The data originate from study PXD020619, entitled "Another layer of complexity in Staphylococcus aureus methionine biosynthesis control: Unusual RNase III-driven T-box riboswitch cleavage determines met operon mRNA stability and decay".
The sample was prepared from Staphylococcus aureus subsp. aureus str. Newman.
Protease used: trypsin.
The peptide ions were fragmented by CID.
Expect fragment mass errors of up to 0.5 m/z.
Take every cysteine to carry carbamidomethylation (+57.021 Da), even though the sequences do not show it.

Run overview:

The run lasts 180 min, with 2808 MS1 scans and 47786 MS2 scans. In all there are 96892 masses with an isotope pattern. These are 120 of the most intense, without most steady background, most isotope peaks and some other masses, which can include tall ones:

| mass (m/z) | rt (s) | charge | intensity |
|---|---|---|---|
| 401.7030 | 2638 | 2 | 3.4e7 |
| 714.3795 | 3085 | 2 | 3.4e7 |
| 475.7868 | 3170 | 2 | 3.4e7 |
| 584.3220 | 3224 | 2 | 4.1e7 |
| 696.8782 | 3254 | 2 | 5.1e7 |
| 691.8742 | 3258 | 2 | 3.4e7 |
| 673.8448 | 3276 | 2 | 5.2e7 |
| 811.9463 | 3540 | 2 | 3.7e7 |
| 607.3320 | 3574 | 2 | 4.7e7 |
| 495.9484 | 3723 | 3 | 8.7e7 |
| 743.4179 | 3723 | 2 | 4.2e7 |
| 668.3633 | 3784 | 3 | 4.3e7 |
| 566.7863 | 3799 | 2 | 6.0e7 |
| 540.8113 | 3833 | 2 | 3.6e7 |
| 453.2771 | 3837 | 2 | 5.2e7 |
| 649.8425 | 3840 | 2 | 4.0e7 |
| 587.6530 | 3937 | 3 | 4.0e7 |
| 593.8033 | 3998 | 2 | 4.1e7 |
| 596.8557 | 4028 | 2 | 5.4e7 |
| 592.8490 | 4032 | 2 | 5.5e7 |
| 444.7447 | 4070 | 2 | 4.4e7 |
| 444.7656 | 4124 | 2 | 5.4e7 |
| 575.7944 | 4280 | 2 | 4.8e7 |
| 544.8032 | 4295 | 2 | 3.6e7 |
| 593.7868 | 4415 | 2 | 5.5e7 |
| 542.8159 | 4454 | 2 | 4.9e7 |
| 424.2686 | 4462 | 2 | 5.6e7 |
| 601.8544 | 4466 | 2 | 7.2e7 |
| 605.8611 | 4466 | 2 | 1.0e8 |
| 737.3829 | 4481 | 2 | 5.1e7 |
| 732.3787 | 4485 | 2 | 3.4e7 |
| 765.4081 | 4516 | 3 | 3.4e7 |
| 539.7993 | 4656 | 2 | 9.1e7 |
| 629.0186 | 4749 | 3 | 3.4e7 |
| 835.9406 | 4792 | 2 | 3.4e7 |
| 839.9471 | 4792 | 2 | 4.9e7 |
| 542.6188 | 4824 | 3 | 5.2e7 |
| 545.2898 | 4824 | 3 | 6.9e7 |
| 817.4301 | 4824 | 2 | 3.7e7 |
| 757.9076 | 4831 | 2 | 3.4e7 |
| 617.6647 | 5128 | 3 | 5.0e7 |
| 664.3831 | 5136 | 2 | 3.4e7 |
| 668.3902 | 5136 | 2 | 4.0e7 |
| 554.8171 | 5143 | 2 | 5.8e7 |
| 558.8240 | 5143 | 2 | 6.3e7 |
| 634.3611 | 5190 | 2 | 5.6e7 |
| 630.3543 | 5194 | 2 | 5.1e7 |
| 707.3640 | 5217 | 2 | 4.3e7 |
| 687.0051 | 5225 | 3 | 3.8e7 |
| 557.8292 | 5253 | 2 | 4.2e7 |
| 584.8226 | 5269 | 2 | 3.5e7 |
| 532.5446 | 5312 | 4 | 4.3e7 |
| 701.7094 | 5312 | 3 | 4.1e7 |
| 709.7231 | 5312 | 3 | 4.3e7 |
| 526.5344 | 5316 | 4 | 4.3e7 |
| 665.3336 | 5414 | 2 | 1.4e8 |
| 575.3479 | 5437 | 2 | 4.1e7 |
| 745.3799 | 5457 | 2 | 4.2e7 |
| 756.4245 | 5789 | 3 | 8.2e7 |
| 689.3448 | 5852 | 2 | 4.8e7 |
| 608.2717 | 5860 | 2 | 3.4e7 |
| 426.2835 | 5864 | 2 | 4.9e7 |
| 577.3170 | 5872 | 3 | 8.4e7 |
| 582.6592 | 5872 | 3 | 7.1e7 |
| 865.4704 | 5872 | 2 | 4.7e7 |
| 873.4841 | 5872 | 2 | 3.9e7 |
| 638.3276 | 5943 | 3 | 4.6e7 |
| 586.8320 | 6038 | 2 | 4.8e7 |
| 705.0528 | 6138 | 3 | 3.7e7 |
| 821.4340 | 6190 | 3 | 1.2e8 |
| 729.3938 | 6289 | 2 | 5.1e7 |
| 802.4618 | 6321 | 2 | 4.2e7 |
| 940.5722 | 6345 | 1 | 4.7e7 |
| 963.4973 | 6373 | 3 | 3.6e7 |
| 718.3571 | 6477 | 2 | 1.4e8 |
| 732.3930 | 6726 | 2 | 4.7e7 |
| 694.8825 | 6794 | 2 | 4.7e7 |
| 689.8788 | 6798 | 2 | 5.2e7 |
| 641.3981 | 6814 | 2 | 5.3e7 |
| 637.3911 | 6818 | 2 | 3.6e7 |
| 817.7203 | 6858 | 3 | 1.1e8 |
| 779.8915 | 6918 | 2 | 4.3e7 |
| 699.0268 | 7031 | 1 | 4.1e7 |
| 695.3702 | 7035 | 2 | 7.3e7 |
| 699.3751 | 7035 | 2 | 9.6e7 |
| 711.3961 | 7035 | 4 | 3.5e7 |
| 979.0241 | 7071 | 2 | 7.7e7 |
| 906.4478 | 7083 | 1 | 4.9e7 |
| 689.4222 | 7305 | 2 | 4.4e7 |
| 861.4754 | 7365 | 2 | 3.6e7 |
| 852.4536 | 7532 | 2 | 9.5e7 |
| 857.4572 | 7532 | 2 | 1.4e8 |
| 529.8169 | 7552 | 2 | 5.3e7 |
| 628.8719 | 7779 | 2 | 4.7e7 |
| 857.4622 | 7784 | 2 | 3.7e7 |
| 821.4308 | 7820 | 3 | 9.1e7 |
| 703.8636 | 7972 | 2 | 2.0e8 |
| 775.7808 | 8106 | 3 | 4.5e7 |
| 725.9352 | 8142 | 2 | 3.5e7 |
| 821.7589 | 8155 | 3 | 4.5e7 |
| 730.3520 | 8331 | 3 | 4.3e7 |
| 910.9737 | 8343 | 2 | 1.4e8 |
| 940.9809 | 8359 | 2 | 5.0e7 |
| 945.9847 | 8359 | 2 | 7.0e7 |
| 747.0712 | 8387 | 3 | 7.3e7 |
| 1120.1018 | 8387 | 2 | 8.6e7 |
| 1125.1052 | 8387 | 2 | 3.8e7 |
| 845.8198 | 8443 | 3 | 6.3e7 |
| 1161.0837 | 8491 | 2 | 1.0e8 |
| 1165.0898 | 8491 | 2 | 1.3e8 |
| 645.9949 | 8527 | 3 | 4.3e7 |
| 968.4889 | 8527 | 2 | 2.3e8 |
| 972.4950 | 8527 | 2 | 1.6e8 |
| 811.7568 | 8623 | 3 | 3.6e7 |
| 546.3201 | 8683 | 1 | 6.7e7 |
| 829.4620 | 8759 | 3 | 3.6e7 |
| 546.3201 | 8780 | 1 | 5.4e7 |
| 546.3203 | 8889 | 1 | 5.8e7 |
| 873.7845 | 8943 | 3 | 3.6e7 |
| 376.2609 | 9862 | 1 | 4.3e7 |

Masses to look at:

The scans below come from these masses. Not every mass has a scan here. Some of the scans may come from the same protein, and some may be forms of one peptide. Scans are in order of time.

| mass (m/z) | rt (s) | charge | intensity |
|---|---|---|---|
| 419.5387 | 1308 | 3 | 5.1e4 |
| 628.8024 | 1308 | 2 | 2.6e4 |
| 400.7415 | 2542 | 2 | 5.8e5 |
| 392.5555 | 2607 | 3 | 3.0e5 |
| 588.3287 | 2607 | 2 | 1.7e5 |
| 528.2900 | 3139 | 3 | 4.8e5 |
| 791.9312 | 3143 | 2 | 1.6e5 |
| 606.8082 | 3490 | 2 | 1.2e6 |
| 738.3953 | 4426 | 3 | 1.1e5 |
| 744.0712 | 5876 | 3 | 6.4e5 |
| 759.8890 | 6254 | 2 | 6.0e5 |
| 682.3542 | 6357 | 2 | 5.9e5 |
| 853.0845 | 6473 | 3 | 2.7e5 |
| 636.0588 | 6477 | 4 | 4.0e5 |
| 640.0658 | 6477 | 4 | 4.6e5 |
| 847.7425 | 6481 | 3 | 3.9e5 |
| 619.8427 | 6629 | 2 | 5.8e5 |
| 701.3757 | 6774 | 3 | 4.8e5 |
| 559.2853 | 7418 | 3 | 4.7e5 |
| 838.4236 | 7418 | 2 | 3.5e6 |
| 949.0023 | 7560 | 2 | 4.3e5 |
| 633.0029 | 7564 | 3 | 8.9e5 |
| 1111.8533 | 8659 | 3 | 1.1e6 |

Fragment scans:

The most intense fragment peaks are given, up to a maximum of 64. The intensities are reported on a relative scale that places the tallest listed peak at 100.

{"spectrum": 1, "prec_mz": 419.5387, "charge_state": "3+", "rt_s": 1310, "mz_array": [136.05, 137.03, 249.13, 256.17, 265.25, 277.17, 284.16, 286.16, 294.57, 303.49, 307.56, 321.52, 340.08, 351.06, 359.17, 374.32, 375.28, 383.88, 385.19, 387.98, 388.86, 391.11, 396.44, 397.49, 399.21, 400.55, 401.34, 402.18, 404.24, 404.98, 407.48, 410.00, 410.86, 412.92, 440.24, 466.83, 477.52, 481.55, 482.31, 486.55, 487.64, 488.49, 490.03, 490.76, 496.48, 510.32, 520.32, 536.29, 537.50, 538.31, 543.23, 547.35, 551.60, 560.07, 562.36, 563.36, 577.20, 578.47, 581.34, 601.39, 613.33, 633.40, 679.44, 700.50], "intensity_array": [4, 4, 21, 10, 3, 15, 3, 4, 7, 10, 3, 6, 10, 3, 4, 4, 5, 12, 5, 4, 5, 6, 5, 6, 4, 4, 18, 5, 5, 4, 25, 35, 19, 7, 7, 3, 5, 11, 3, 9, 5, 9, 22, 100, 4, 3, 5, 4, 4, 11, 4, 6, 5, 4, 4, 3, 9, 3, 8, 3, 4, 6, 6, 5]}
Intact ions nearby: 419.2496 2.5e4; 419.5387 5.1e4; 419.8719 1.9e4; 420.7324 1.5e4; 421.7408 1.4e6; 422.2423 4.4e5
Assignments: 340.08 -> y3 +GQK(+8.01), 303.49 -> y5++ +EH, 490.76 -> y9++, 277.17 -> b2 +YL, 536.29 -> b5 +TGT, 538.31 -> y10-H2O++, 249.13 -> a2
Top hit: YLTGTDEHGQK(+8.01)
Probability: 0.99
Next best: none
Source protein: Methionine--tRNA ligase (metG, P67578)

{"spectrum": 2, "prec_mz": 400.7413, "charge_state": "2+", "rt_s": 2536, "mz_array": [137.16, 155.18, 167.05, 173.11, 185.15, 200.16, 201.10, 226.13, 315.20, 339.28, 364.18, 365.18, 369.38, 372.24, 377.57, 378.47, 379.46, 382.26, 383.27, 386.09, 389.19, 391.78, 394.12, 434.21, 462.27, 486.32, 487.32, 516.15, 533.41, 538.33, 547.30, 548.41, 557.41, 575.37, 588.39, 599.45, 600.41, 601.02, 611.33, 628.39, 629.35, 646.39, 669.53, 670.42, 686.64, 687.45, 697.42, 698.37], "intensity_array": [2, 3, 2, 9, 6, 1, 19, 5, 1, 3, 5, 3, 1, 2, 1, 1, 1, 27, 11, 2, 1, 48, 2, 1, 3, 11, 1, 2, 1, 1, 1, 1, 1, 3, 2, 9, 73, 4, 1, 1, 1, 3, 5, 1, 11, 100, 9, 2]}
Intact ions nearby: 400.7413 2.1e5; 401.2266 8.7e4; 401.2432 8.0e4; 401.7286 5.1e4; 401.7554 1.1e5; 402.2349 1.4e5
Assignments: 155.18 -> y1 +K(+8.01), 226.13 -> y2 +A, 339.28 -> y3 +I, 486.32 -> y4 +F, 600.41 -> y5 +N, 687.45 -> y6 +S, 201.10 -> b2 +IS, 462.27 -> b4 +NF, 575.37 -> b5 +I, 646.39 -> b6 +A, 669.53 -> y6-H2O, 173.11 -> a2, 391.78 -> prec-H2O++, 487.32 -> y4 13C
Top hit: ISNFIAK(+8.01)
Probability: 0.99
Next best: none
Source protein: Staphopain B (sspB, Q99V46)

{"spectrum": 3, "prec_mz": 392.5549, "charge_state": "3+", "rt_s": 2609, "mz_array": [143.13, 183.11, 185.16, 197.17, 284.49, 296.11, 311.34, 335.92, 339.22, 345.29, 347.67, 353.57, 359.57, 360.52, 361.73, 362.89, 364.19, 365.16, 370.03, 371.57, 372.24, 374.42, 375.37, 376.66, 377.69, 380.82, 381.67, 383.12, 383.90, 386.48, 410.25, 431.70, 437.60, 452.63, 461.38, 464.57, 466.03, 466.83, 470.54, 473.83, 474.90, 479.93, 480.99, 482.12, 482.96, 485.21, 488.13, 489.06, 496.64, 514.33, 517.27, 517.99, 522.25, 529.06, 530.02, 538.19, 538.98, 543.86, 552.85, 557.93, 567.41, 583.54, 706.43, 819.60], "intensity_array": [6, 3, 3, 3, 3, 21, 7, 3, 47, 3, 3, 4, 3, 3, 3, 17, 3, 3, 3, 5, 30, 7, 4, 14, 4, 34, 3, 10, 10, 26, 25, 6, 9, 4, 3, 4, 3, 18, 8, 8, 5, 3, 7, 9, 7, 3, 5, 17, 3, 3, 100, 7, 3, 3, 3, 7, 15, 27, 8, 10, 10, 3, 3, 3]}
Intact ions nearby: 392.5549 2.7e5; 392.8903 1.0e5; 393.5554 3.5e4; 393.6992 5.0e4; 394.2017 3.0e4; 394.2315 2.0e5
Assignments: 296.11 -> y5++, 706.43 -> y6 +D, 410.25 -> y7++ +I, 466.83 -> y8++ +I, 517.27 -> y9++ +T, 552.85 -> y10++ +A, 143.13 -> b2 +AA, 470.54 -> b5 +TII, 543.86 -> y10-H2O++, 339.22 -> b4-H2O, 567.41 -> b6-H2O
Top hit: AATIIDAEHVK(+8.01)
Probability: 0.99
Next best: none
Source protein: Methionine--tRNA ligase (metG, P67578)

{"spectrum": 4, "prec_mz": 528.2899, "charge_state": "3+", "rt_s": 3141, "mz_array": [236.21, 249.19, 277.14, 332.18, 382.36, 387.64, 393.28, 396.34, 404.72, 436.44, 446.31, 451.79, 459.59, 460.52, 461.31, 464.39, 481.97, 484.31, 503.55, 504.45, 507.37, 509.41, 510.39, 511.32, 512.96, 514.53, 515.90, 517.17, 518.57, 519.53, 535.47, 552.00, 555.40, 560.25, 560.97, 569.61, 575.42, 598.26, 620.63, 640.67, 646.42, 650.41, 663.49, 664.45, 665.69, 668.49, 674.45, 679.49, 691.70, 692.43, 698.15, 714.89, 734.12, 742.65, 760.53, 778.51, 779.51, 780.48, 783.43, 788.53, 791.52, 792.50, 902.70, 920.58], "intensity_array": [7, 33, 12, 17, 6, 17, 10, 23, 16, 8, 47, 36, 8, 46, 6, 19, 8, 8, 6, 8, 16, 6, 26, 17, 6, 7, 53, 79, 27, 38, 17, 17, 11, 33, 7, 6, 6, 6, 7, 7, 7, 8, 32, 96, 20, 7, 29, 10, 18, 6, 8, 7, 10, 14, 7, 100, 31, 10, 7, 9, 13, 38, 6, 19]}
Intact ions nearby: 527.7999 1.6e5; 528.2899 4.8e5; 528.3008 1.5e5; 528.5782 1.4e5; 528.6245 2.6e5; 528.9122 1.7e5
Assignments: 446.31 -> y4, 664.45 -> y6 +FA, 792.50 -> y7 +Q, 920.58 -> y8 +Q, 560.25 -> y10++ +AQ, 674.45 -> y12++ +DL, 742.65 -> y13++ +K(+8.01), 236.21 -> b2 +VK(+8.01), 464.39 -> b4 +DL, 535.47 -> b5 +A, 663.49 -> b6 +Q, 332.18 -> b6++, 791.52 -> b7 +Q, 396.34 -> b7++, 460.52 -> b8++ +Q, 569.61 -> b10++ +FA, 679.49 -> b12++ +GY, 714.89 -> b13++ +A, 507.37 -> a5
Top hit: VK(+8.01)DLAQQQFAGYAK(+8.01)
Probability: 0.99
Next best: none
Source protein: Staphopain B (sspB, Q99V46)

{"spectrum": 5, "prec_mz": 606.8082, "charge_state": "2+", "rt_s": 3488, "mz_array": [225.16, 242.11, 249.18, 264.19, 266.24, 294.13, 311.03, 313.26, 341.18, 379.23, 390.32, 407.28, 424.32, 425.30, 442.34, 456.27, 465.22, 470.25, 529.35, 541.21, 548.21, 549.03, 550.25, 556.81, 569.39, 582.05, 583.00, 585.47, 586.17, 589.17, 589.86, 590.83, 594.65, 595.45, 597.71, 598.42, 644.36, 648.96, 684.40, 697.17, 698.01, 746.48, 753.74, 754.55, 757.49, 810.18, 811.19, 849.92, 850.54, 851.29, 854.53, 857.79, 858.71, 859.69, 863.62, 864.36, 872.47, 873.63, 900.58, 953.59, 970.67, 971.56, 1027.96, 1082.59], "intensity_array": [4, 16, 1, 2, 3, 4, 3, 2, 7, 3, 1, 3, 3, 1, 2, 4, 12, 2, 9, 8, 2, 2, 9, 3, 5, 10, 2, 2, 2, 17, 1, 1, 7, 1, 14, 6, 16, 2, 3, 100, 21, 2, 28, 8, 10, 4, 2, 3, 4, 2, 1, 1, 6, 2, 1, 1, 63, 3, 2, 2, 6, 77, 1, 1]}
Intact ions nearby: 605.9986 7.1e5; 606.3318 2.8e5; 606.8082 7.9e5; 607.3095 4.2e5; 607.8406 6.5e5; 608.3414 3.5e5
Assignments: 442.34 -> y3 +EQR(+10.01), 529.35 -> y4 +S, 644.36 -> y5 +D, 757.49 -> y6 +L, 379.23 -> y6++, 872.47 -> y7 +D, 971.56 -> y8 +V, 550.25 -> y9++ +Q, 242.11 -> b2 +IQ, 341.18 -> b3 +V, 456.27 -> b4 +D, 569.39 -> b5 +L, 684.40 -> b6 +D, 424.32 -> y3-H2O, 953.59 -> y8-H2O, 225.16 -> b2-NH3, 597.71 -> prec-H2O++, 873.63 -> y7 13C
Top hit: IQVDLDSEQR(+10.01)
Probability: 0.99
Next best: none
Source protein: Methionine--tRNA ligase (metG, P67578)

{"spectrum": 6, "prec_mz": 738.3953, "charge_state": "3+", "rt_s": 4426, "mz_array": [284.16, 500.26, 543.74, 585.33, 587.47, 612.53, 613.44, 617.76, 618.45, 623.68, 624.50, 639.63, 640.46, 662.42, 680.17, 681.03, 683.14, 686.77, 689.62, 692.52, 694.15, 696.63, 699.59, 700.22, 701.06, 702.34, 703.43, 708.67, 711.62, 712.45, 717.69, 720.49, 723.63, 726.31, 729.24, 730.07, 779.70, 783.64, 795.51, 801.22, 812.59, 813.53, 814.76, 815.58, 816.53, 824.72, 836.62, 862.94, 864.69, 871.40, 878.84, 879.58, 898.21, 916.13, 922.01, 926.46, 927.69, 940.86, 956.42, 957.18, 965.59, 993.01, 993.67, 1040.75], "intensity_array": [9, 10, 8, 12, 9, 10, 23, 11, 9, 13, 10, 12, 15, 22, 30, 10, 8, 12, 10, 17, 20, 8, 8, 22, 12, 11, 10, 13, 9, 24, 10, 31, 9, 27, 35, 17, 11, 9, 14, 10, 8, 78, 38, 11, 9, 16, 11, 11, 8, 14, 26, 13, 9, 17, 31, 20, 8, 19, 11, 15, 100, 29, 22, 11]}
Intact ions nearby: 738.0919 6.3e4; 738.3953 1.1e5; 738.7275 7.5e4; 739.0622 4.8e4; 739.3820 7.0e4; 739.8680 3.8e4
Assignments: 284.16 -> y2 +EK(+8.01), 500.26 -> y4 +TD, 613.44 -> y5 +L, 712.45 -> y6 +V, 813.53 -> y7 +T, 926.46 -> y8 +I, 689.62 -> y12++, 993.01 -> y17++, 585.33 -> b5, 836.62 -> b7 +K(+8.01)D, 587.47 -> b10++ +K(+8.01)NS, 801.22 -> b14++, 965.59 -> b17++ +LTD, 795.51 -> y7-H2O, 1040.75 -> y9 or y18-H2O++
Top hit: DLDQIK(+8.01)DK(+8.01)NSNITVLTDEK(+8.01)
Probability: 0.99
Next best: none
Source protein: Staphopain B (sspB, Q99V46)

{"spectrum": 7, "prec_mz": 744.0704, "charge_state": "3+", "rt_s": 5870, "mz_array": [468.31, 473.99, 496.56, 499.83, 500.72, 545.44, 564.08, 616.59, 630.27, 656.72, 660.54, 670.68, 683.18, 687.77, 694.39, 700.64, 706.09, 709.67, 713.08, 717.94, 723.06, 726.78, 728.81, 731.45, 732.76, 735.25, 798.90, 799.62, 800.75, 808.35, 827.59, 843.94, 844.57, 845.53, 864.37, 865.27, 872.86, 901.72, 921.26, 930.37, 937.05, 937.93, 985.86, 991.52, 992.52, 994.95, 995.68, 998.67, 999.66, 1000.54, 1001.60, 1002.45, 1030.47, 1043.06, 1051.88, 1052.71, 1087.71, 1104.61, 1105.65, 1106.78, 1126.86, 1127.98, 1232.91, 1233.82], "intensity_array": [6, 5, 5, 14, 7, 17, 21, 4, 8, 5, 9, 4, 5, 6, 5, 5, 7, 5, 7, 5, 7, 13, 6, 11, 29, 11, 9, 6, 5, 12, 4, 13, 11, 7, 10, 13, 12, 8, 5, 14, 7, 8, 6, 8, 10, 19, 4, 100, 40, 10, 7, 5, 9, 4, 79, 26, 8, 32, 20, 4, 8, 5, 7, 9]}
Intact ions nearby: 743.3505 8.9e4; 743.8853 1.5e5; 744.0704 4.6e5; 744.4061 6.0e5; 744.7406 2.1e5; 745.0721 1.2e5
Assignments: 545.44 -> y5, 660.54 -> y6 +D, 731.45 -> y7 +A, 844.57 -> y8 +L, 901.72 -> y9 +G, 998.67 -> y10 +P, 499.83 -> y10++, 1126.86 -> y11 +K, 564.08 -> y11++, 808.35 -> y15++, 930.37 -> y17++ +MI, 994.95 -> y18++ +E, 1051.88 -> y19++ +N, 991.52 -> b8, 1104.61 -> b9 +I, 843.94 -> b15++, 845.53 -> y8 13C, 999.66 -> y10 13C, 1105.65 -> b9 13C, 1127.98 -> y11 13C
Top hit: KNEMINNFIKPGLADLAVSR
Probability: 0.99
Next best: none
Source protein: Methionine--tRNA ligase (metG, P67578)

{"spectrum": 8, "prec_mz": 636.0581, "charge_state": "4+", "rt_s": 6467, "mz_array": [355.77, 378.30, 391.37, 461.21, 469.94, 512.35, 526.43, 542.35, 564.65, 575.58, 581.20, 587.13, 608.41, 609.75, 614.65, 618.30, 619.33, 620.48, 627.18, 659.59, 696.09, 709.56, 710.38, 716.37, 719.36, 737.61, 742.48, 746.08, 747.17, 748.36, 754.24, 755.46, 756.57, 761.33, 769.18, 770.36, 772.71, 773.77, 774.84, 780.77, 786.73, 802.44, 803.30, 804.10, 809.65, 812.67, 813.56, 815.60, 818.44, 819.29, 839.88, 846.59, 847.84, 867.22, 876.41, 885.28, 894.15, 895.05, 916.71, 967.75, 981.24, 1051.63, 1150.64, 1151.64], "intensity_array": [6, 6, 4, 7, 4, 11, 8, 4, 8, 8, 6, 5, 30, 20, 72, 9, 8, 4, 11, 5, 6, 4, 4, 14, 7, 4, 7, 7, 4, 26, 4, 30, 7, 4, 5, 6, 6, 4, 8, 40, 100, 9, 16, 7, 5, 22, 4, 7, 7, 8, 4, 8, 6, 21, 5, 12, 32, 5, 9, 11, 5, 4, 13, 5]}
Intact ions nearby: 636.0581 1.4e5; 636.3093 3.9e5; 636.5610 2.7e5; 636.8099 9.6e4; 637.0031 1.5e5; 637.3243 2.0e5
Assignments: 461.21 -> y4, 608.41 -> y5 +F, 755.46 -> y6 +F, 746.08 -> y12++, 802.44 -> y13++ +L, 867.22 -> y14++ +E, 916.71 -> y15++ +V, 981.24 -> y16++ +E, 748.36 -> y19+++ +SGH, 786.73 -> y20+++ +D, 581.20 -> b6, 1051.63 -> b10, 526.43 -> b10++, 1150.64 -> b11 +V, 575.58 -> b11++, 812.67 -> b15++, 894.15 -> b16++ +Y, 967.75 -> b17++ +F, 756.57 -> y6 13C, 1151.64 -> b11 13C
Top hit: SPDSGHEVELVKEESYFFNISK
Probability: 0.99
Next best: none
Source protein: Methionine--tRNA ligase (metG, P67578)

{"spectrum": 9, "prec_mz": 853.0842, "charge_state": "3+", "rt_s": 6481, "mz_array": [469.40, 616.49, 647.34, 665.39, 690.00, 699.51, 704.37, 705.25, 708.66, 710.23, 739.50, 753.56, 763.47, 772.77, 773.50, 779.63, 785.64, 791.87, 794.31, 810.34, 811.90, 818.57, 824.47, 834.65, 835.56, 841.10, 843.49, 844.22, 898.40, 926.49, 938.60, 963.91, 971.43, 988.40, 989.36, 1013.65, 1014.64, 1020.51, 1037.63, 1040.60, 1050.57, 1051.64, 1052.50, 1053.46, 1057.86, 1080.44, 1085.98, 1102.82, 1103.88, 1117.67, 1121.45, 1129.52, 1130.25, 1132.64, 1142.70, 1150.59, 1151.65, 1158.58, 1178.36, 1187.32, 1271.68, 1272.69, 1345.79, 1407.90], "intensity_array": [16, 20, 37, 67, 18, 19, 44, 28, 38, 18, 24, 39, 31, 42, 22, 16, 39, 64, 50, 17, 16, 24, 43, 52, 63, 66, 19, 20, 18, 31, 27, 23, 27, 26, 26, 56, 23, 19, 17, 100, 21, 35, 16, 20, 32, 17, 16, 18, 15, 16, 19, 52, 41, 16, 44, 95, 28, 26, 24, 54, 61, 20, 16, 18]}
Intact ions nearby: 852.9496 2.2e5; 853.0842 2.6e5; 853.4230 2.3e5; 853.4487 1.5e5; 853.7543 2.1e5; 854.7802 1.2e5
Relative to scan 8, this peptide measures about 16.03 Da heavier. The peaks in common include that scan's b10 and b11. Moved by the same mass, divided by the ion's charge: that scan's y20+++ to 791.87.
Assignments: 469.40 -> y4, 616.49 -> y5 +F, 763.47 -> y6 +F, 926.49 -> y7 +Y, 1013.65 -> y8 +S, 1142.70 -> y9 +E, 1271.68 -> y10 +E, 1407.90 -> y11 +K(+8.01), 704.37 -> y11++, 1057.86 -> y17++, 1085.98 -> y18++ +G, 1129.52 -> y19++ +S, 1187.32 -> y20++ +D, 791.87 -> y20+++, 824.47 -> y21+++ +P, 710.23 -> b7, 938.60 -> b9 +VE, 1051.64 -> b10 +L, 1150.59 -> b11 +V, 708.66 -> b13++ +K(+8.01)E, 898.40 -> b16++ +ESY, 971.43 -> b17++ +F, 1158.58 -> b20++ +FNI, 1132.64 -> b11-H2O, 699.51 -> b13-H2O++ or y17-H2O+++, 772.77 -> b14++ or b20+++, 1014.64 -> y8 13C, 1052.50 -> b10 13C, 1151.65 -> b11 13C, 1272.69 -> y10 13C
Top hit: SPDSGHEVELVK(+8.01)EESYFFNISK(+8.01)
Probability: 0.99
Next best: none
Source protein: Methionine--tRNA ligase (metG, P67578)

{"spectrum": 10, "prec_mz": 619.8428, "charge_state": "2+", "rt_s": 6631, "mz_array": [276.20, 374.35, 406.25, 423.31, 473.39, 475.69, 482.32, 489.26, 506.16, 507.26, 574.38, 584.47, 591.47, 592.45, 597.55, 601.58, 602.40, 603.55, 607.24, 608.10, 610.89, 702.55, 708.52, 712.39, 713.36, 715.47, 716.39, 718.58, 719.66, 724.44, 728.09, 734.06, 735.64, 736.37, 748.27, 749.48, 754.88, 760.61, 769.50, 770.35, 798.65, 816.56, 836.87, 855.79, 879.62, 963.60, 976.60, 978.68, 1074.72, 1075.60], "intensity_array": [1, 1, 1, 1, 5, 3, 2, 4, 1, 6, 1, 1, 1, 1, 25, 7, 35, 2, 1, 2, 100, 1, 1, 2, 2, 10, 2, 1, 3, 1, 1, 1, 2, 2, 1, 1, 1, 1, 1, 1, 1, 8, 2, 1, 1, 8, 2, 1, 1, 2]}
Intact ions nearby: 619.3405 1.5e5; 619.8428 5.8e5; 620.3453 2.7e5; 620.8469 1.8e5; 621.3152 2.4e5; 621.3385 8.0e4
Assignments: 473.39 -> y4, 602.40 -> y5 +E, 715.47 -> y6 +I, 816.56 -> y7 +T, 963.60 -> y8 +F, 507.26 -> b4-NH3, 976.60 -> b8-NH3, 1075.60 -> b9-NH3, 610.89 -> prec-H2O++, 603.55 -> y5 13C, 716.39 -> y6 13C
Top hit: QFFTIENLVK
Probability: 0.99
Next best: none
Source protein: GntR family regulatory protein (NWMN_1870, A0A0H3KHM2)

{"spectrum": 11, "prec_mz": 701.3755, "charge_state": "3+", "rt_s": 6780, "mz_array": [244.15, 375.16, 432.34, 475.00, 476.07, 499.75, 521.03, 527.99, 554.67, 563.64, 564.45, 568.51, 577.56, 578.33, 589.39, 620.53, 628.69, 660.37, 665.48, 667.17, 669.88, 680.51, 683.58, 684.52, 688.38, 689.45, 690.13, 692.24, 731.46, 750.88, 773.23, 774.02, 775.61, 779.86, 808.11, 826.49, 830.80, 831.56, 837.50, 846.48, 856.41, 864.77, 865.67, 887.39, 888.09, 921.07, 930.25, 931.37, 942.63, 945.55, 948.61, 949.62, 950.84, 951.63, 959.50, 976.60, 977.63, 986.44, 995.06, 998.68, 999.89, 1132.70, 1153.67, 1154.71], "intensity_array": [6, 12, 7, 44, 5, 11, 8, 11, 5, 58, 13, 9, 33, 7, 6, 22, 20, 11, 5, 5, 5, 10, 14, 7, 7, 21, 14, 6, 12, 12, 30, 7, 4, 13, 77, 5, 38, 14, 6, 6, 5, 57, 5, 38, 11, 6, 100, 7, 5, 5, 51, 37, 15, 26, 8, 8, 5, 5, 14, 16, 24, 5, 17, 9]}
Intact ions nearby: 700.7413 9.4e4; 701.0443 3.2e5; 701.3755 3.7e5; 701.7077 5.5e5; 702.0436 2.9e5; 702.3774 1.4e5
Compared with scan 7, the neutral mass is about 128.08 Da lighter. Shared peaks include that scan's y6, y7, y10, y10++, y11++, y15++ and y17++. Shifted by that mass, divided by the ion's charge: that scan's b9 to 976.60 (b8 here), b15++ to 779.86 (b14++ here).
Assignments: 432.34 -> y4, 660.37 -> y6 +DL, 731.46 -> y7 +A, 998.68 -> y10 +PGL, 499.75 -> y10++, 563.64 -> y11++ +K, 750.88 -> y14++ +NFI, 808.11 -> y15++ +N, 864.77 -> y16++ +I, 930.25 -> y17++ +M, 375.16 -> b3 +NEM, 976.60 -> b8, 779.86 -> b14++, 826.49 -> y8-H2O, 959.50 -> b8-NH3, 620.53 -> y12++ or y17+++, 977.63 -> b8 13C
Top hit: NEMINNFIKPGLADLAVSR
Probability: 0.99
Next best: none
Source protein: Methionine--tRNA ligase (metG, P67578)

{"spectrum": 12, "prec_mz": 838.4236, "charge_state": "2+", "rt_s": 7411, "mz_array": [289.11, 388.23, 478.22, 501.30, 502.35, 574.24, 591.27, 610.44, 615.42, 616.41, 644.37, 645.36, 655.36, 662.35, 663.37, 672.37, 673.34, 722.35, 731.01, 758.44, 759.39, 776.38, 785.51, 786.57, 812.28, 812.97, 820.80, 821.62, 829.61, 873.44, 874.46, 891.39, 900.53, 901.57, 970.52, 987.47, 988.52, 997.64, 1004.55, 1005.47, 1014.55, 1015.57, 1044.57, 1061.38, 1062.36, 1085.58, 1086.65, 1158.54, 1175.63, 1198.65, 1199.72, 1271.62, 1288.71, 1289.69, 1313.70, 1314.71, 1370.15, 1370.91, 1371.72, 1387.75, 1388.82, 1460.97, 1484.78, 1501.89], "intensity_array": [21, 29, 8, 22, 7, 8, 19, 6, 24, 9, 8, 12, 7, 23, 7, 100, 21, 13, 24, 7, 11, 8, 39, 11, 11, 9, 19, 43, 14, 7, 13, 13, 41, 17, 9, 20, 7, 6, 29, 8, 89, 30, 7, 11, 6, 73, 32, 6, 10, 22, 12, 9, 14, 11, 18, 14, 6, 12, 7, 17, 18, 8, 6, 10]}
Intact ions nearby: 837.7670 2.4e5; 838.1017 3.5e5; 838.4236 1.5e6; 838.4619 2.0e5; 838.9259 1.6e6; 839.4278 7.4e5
Assignments: 289.11 -> y2 +NR, 388.23 -> y3 +V, 501.30 -> y4 +L, 615.42 -> y5 +N, 672.37 -> y6 +G, 785.51 -> y7 +L, 900.53 -> y8 +D, 1014.55 -> y9 +N, 1085.58 -> y10 +A, 1198.65 -> y11 +L, 1313.70 -> y12 +D, 731.01 -> y13++ +F, 478.22 -> b4, 591.27 -> b5 +L, 662.35 -> b6 +A, 776.38 -> b7 +N, 891.39 -> b8 +D, 1004.55 -> b9 +L, 1061.38 -> b10 +G, 1175.63 -> b11 +N, 1288.71 -> b12 +L, 1387.75 -> b13 +V, 1501.89 -> b14 +N, 655.36 -> y6-NH3, 997.64 -> y9-NH3, 574.24 -> b5-NH3, 644.37 -> b6-H2O, 645.36 -> b6-NH3, 758.44 -> b7-H2O, 759.39 -> b7-NH3, 873.44 -> b8-H2O, 874.46 -> b8-NH3, 987.47 -> b9-NH3, 1044.57 -> b10-NH3, 1158.54 -> b11-NH3, 1271.62 -> b12-NH3, 1484.78 -> b14-NH3, 829.61 -> prec-H2O++, 502.35 -> y4 13C, 616.41 -> y5 13C, 663.37 -> b6 13C, 673.34 -> y6 13C, 786.57 -> y7 13C, 901.57 -> y8 13C, 988.52 -> b9-NH3 13C, 1005.47 -> b9 13C, 1015.57 -> y9 13C, 1062.36 -> b10 13C, 1086.65 -> y10 13C, 1199.72 -> y11 13C, 1289.69 -> b12 13C, 1314.71 -> y12 13C, 1388.82 -> b13 13C
Top hit: TNFDLANDLGNLVNR
Probability: 0.99
Next best: none
Source protein: Methionine--tRNA ligase (metG, P67578)

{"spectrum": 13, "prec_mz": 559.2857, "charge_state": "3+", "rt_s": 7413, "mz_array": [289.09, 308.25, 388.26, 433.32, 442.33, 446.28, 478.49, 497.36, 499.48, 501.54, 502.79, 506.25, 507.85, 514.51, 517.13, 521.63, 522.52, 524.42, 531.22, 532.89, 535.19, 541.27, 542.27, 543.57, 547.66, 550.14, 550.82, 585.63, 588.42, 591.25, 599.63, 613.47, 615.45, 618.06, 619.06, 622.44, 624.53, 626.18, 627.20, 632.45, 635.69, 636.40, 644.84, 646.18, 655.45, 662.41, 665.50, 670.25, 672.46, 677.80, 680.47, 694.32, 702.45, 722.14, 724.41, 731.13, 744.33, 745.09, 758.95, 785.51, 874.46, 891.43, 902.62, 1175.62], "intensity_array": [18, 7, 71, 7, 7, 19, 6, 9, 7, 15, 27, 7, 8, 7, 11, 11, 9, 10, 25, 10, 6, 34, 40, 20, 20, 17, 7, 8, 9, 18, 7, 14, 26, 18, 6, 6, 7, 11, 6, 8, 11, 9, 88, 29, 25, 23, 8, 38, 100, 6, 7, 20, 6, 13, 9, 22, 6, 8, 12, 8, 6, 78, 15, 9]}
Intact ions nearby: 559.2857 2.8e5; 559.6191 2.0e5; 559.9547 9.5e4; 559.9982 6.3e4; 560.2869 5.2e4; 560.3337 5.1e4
Same neutral mass as scan 12, in a different charge state and at about the same time. Recurring here: that scan's b8, b11, y2, y3, y5, y6, y7 and y13++.
Assignments: 289.09 -> y2 +NR, 388.26 -> y3 +V, 615.45 -> y5 +NL, 308.25 -> y5++, 672.46 -> y6 +G, 785.51 -> y7 +L, 507.85 -> y9++ +ND, 543.57 -> y10++ +A, 731.13 -> y13++ +FDL, 591.25 -> b5, 662.41 -> b6 +A, 891.43 -> b8 +ND, 446.28 -> b8++, 502.79 -> b9++ +L, 531.22 -> b10++ +G, 1175.62 -> b11 +N, 588.42 -> b11++, 644.84 -> b12++ +L, 694.32 -> b13++ +V, 655.45 -> y6-NH3, 874.46 -> b8-NH3
Top hit: TNFDLANDLGNLVNR
Probability: 0.99
Next best: none
Source protein: Methionine--tRNA ligase (metG, P67578)

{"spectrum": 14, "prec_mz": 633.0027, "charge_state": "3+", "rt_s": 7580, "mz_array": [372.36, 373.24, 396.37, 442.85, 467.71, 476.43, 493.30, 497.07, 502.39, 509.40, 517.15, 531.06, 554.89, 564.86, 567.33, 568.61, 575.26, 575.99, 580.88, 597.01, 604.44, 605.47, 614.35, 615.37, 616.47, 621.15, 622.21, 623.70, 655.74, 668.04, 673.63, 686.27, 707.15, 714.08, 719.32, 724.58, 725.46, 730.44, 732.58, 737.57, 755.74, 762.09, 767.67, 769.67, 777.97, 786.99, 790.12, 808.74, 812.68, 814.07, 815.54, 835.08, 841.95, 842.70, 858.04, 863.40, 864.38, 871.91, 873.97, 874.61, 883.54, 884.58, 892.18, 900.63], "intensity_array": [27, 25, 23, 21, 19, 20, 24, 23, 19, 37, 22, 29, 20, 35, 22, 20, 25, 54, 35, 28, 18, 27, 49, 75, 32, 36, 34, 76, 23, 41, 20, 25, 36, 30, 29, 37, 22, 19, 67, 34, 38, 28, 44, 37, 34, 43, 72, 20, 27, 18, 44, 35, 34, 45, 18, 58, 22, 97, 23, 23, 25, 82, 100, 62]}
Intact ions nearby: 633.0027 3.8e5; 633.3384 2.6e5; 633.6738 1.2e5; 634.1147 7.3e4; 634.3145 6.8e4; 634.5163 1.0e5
Assignments: 396.37 -> y4, 509.40 -> y5 +I, 769.67 -> y7 +EM, 884.58 -> y8 +D, 442.85 -> y8++, 580.88 -> y10++ +YL, 737.57 -> b7, 900.63 -> b8 +Y, 564.86 -> b10++ +LD, 786.99 -> b14++, 815.54 -> b15++ +G, 871.91 -> b16++ +I
Top hit: AGK(+8.01)TEIEYLDEMIAGIK(+8.01)
Probability: 0.99
Next best: none
Source protein: Methionine--tRNA ligase (metG, P67578)

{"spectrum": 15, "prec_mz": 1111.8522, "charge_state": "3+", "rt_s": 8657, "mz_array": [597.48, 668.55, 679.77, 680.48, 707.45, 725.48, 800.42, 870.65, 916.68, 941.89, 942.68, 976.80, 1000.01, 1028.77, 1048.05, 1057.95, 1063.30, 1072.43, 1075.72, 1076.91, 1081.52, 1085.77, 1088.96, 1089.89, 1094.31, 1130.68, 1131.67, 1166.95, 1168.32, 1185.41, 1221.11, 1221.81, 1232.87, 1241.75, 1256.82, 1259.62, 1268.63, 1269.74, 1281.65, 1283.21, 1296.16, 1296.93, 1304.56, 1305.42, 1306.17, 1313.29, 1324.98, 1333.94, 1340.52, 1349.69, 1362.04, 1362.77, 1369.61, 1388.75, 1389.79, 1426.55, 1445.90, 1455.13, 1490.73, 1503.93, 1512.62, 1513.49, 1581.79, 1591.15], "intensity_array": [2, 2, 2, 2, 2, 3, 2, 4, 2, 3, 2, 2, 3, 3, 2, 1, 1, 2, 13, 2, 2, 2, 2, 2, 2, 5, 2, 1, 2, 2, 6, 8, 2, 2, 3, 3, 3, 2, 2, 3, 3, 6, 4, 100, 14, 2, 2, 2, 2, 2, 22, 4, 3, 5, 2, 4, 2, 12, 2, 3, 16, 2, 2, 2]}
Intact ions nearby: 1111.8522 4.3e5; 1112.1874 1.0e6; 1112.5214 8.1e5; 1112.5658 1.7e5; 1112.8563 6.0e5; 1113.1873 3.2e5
Assignments: 870.65 -> y8, 1130.68 -> y10 +ME, 1388.75 -> y12 +EE, 1075.72 -> y19++, 1221.11 -> y21++ +YQ, 1256.82 -> y22++ +A, 1305.42 -> y23++ +P, 1362.04 -> y24++ +L, 1426.55 -> y25++ +E, 1455.13 -> y26++ +G, 1512.62 -> y27++ +D, 725.48 -> b6, 1232.87 -> b21++, 1131.67 -> y10 13C, 1389.79 -> y12 13C
Top hit: YFDGELPAYQGPLHELDEEMEAMALETVK(+8.01)
Probability: 0.99
Next best: none
Source protein: Methionine--tRNA ligase (metG, P67578)

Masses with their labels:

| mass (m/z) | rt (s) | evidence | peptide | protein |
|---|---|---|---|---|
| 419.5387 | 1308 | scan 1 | YLTGTDEHGQK(+8.01) | metG |
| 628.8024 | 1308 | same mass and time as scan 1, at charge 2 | YLTGTDEHGQK(+8.01) | metG |
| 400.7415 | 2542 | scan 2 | ISNFIAK(+8.01) | sspB |
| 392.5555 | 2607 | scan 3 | AATIIDAEHVK(+8.01) | metG |
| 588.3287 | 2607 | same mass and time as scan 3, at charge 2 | AATIIDAEHVK(+8.01) | metG |
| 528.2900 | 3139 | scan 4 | VK(+8.01)DLAQQQFAGYAK(+8.01) | sspB |
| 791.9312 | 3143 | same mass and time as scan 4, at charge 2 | VK(+8.01)DLAQQQFAGYAK(+8.01) | sspB |
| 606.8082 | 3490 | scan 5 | IQVDLDSEQR(+10.01) | metG |
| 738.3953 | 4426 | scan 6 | DLDQIK(+8.01)DK(+8.01)NSNITVLTDEK(+8.01) | sspB |
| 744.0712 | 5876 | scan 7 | KNEMINNFIKPGLADLAVSR | metG |
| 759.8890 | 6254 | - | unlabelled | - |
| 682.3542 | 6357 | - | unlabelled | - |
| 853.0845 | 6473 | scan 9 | SPDSGHEVELVK(+8.01)EESYFFNISK(+8.01) | metG |
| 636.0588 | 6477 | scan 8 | SPDSGHEVELVKEESYFFNISK | metG |
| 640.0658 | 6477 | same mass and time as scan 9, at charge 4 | SPDSGHEVELVK(+8.01)EESYFFNISK(+8.01) | metG |
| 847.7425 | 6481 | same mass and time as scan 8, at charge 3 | SPDSGHEVELVKEESYFFNISK | metG |
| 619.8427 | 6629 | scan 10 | QFFTIENLVK | GntR family regulatory protein (A0A0H3KHM2) |
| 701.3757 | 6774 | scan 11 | NEMINNFIKPGLADLAVSR | metG |
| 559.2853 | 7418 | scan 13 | TNFDLANDLGNLVNR | metG |
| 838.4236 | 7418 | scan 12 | TNFDLANDLGNLVNR | metG |
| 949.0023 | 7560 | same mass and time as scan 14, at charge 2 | AGK(+8.01)TEIEYLDEMIAGIK(+8.01) | metG |
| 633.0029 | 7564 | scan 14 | AGK(+8.01)TEIEYLDEMIAGIK(+8.01) | metG |
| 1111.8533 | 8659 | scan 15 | YFDGELPAYQGPLHELDEEMEAMALETVK(+8.01) | metG |

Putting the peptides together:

- Scans 1, 3, 5, 7, 8, 9, 11, 12, 13, 14 and 15: 9 peptides of Methionine--tRNA ligase (metG, P67578). These scans cover residues 46-56, 64-80, 155-176, 198-217, 356-370, 378-406, 565-575 and 583-592 of its 657 residues.
- Scans 2, 4 and 6: 3 peptides of Staphopain B (sspB, Q99V46). These scans cover residues 56-69 and 138-163 of its 393 residues.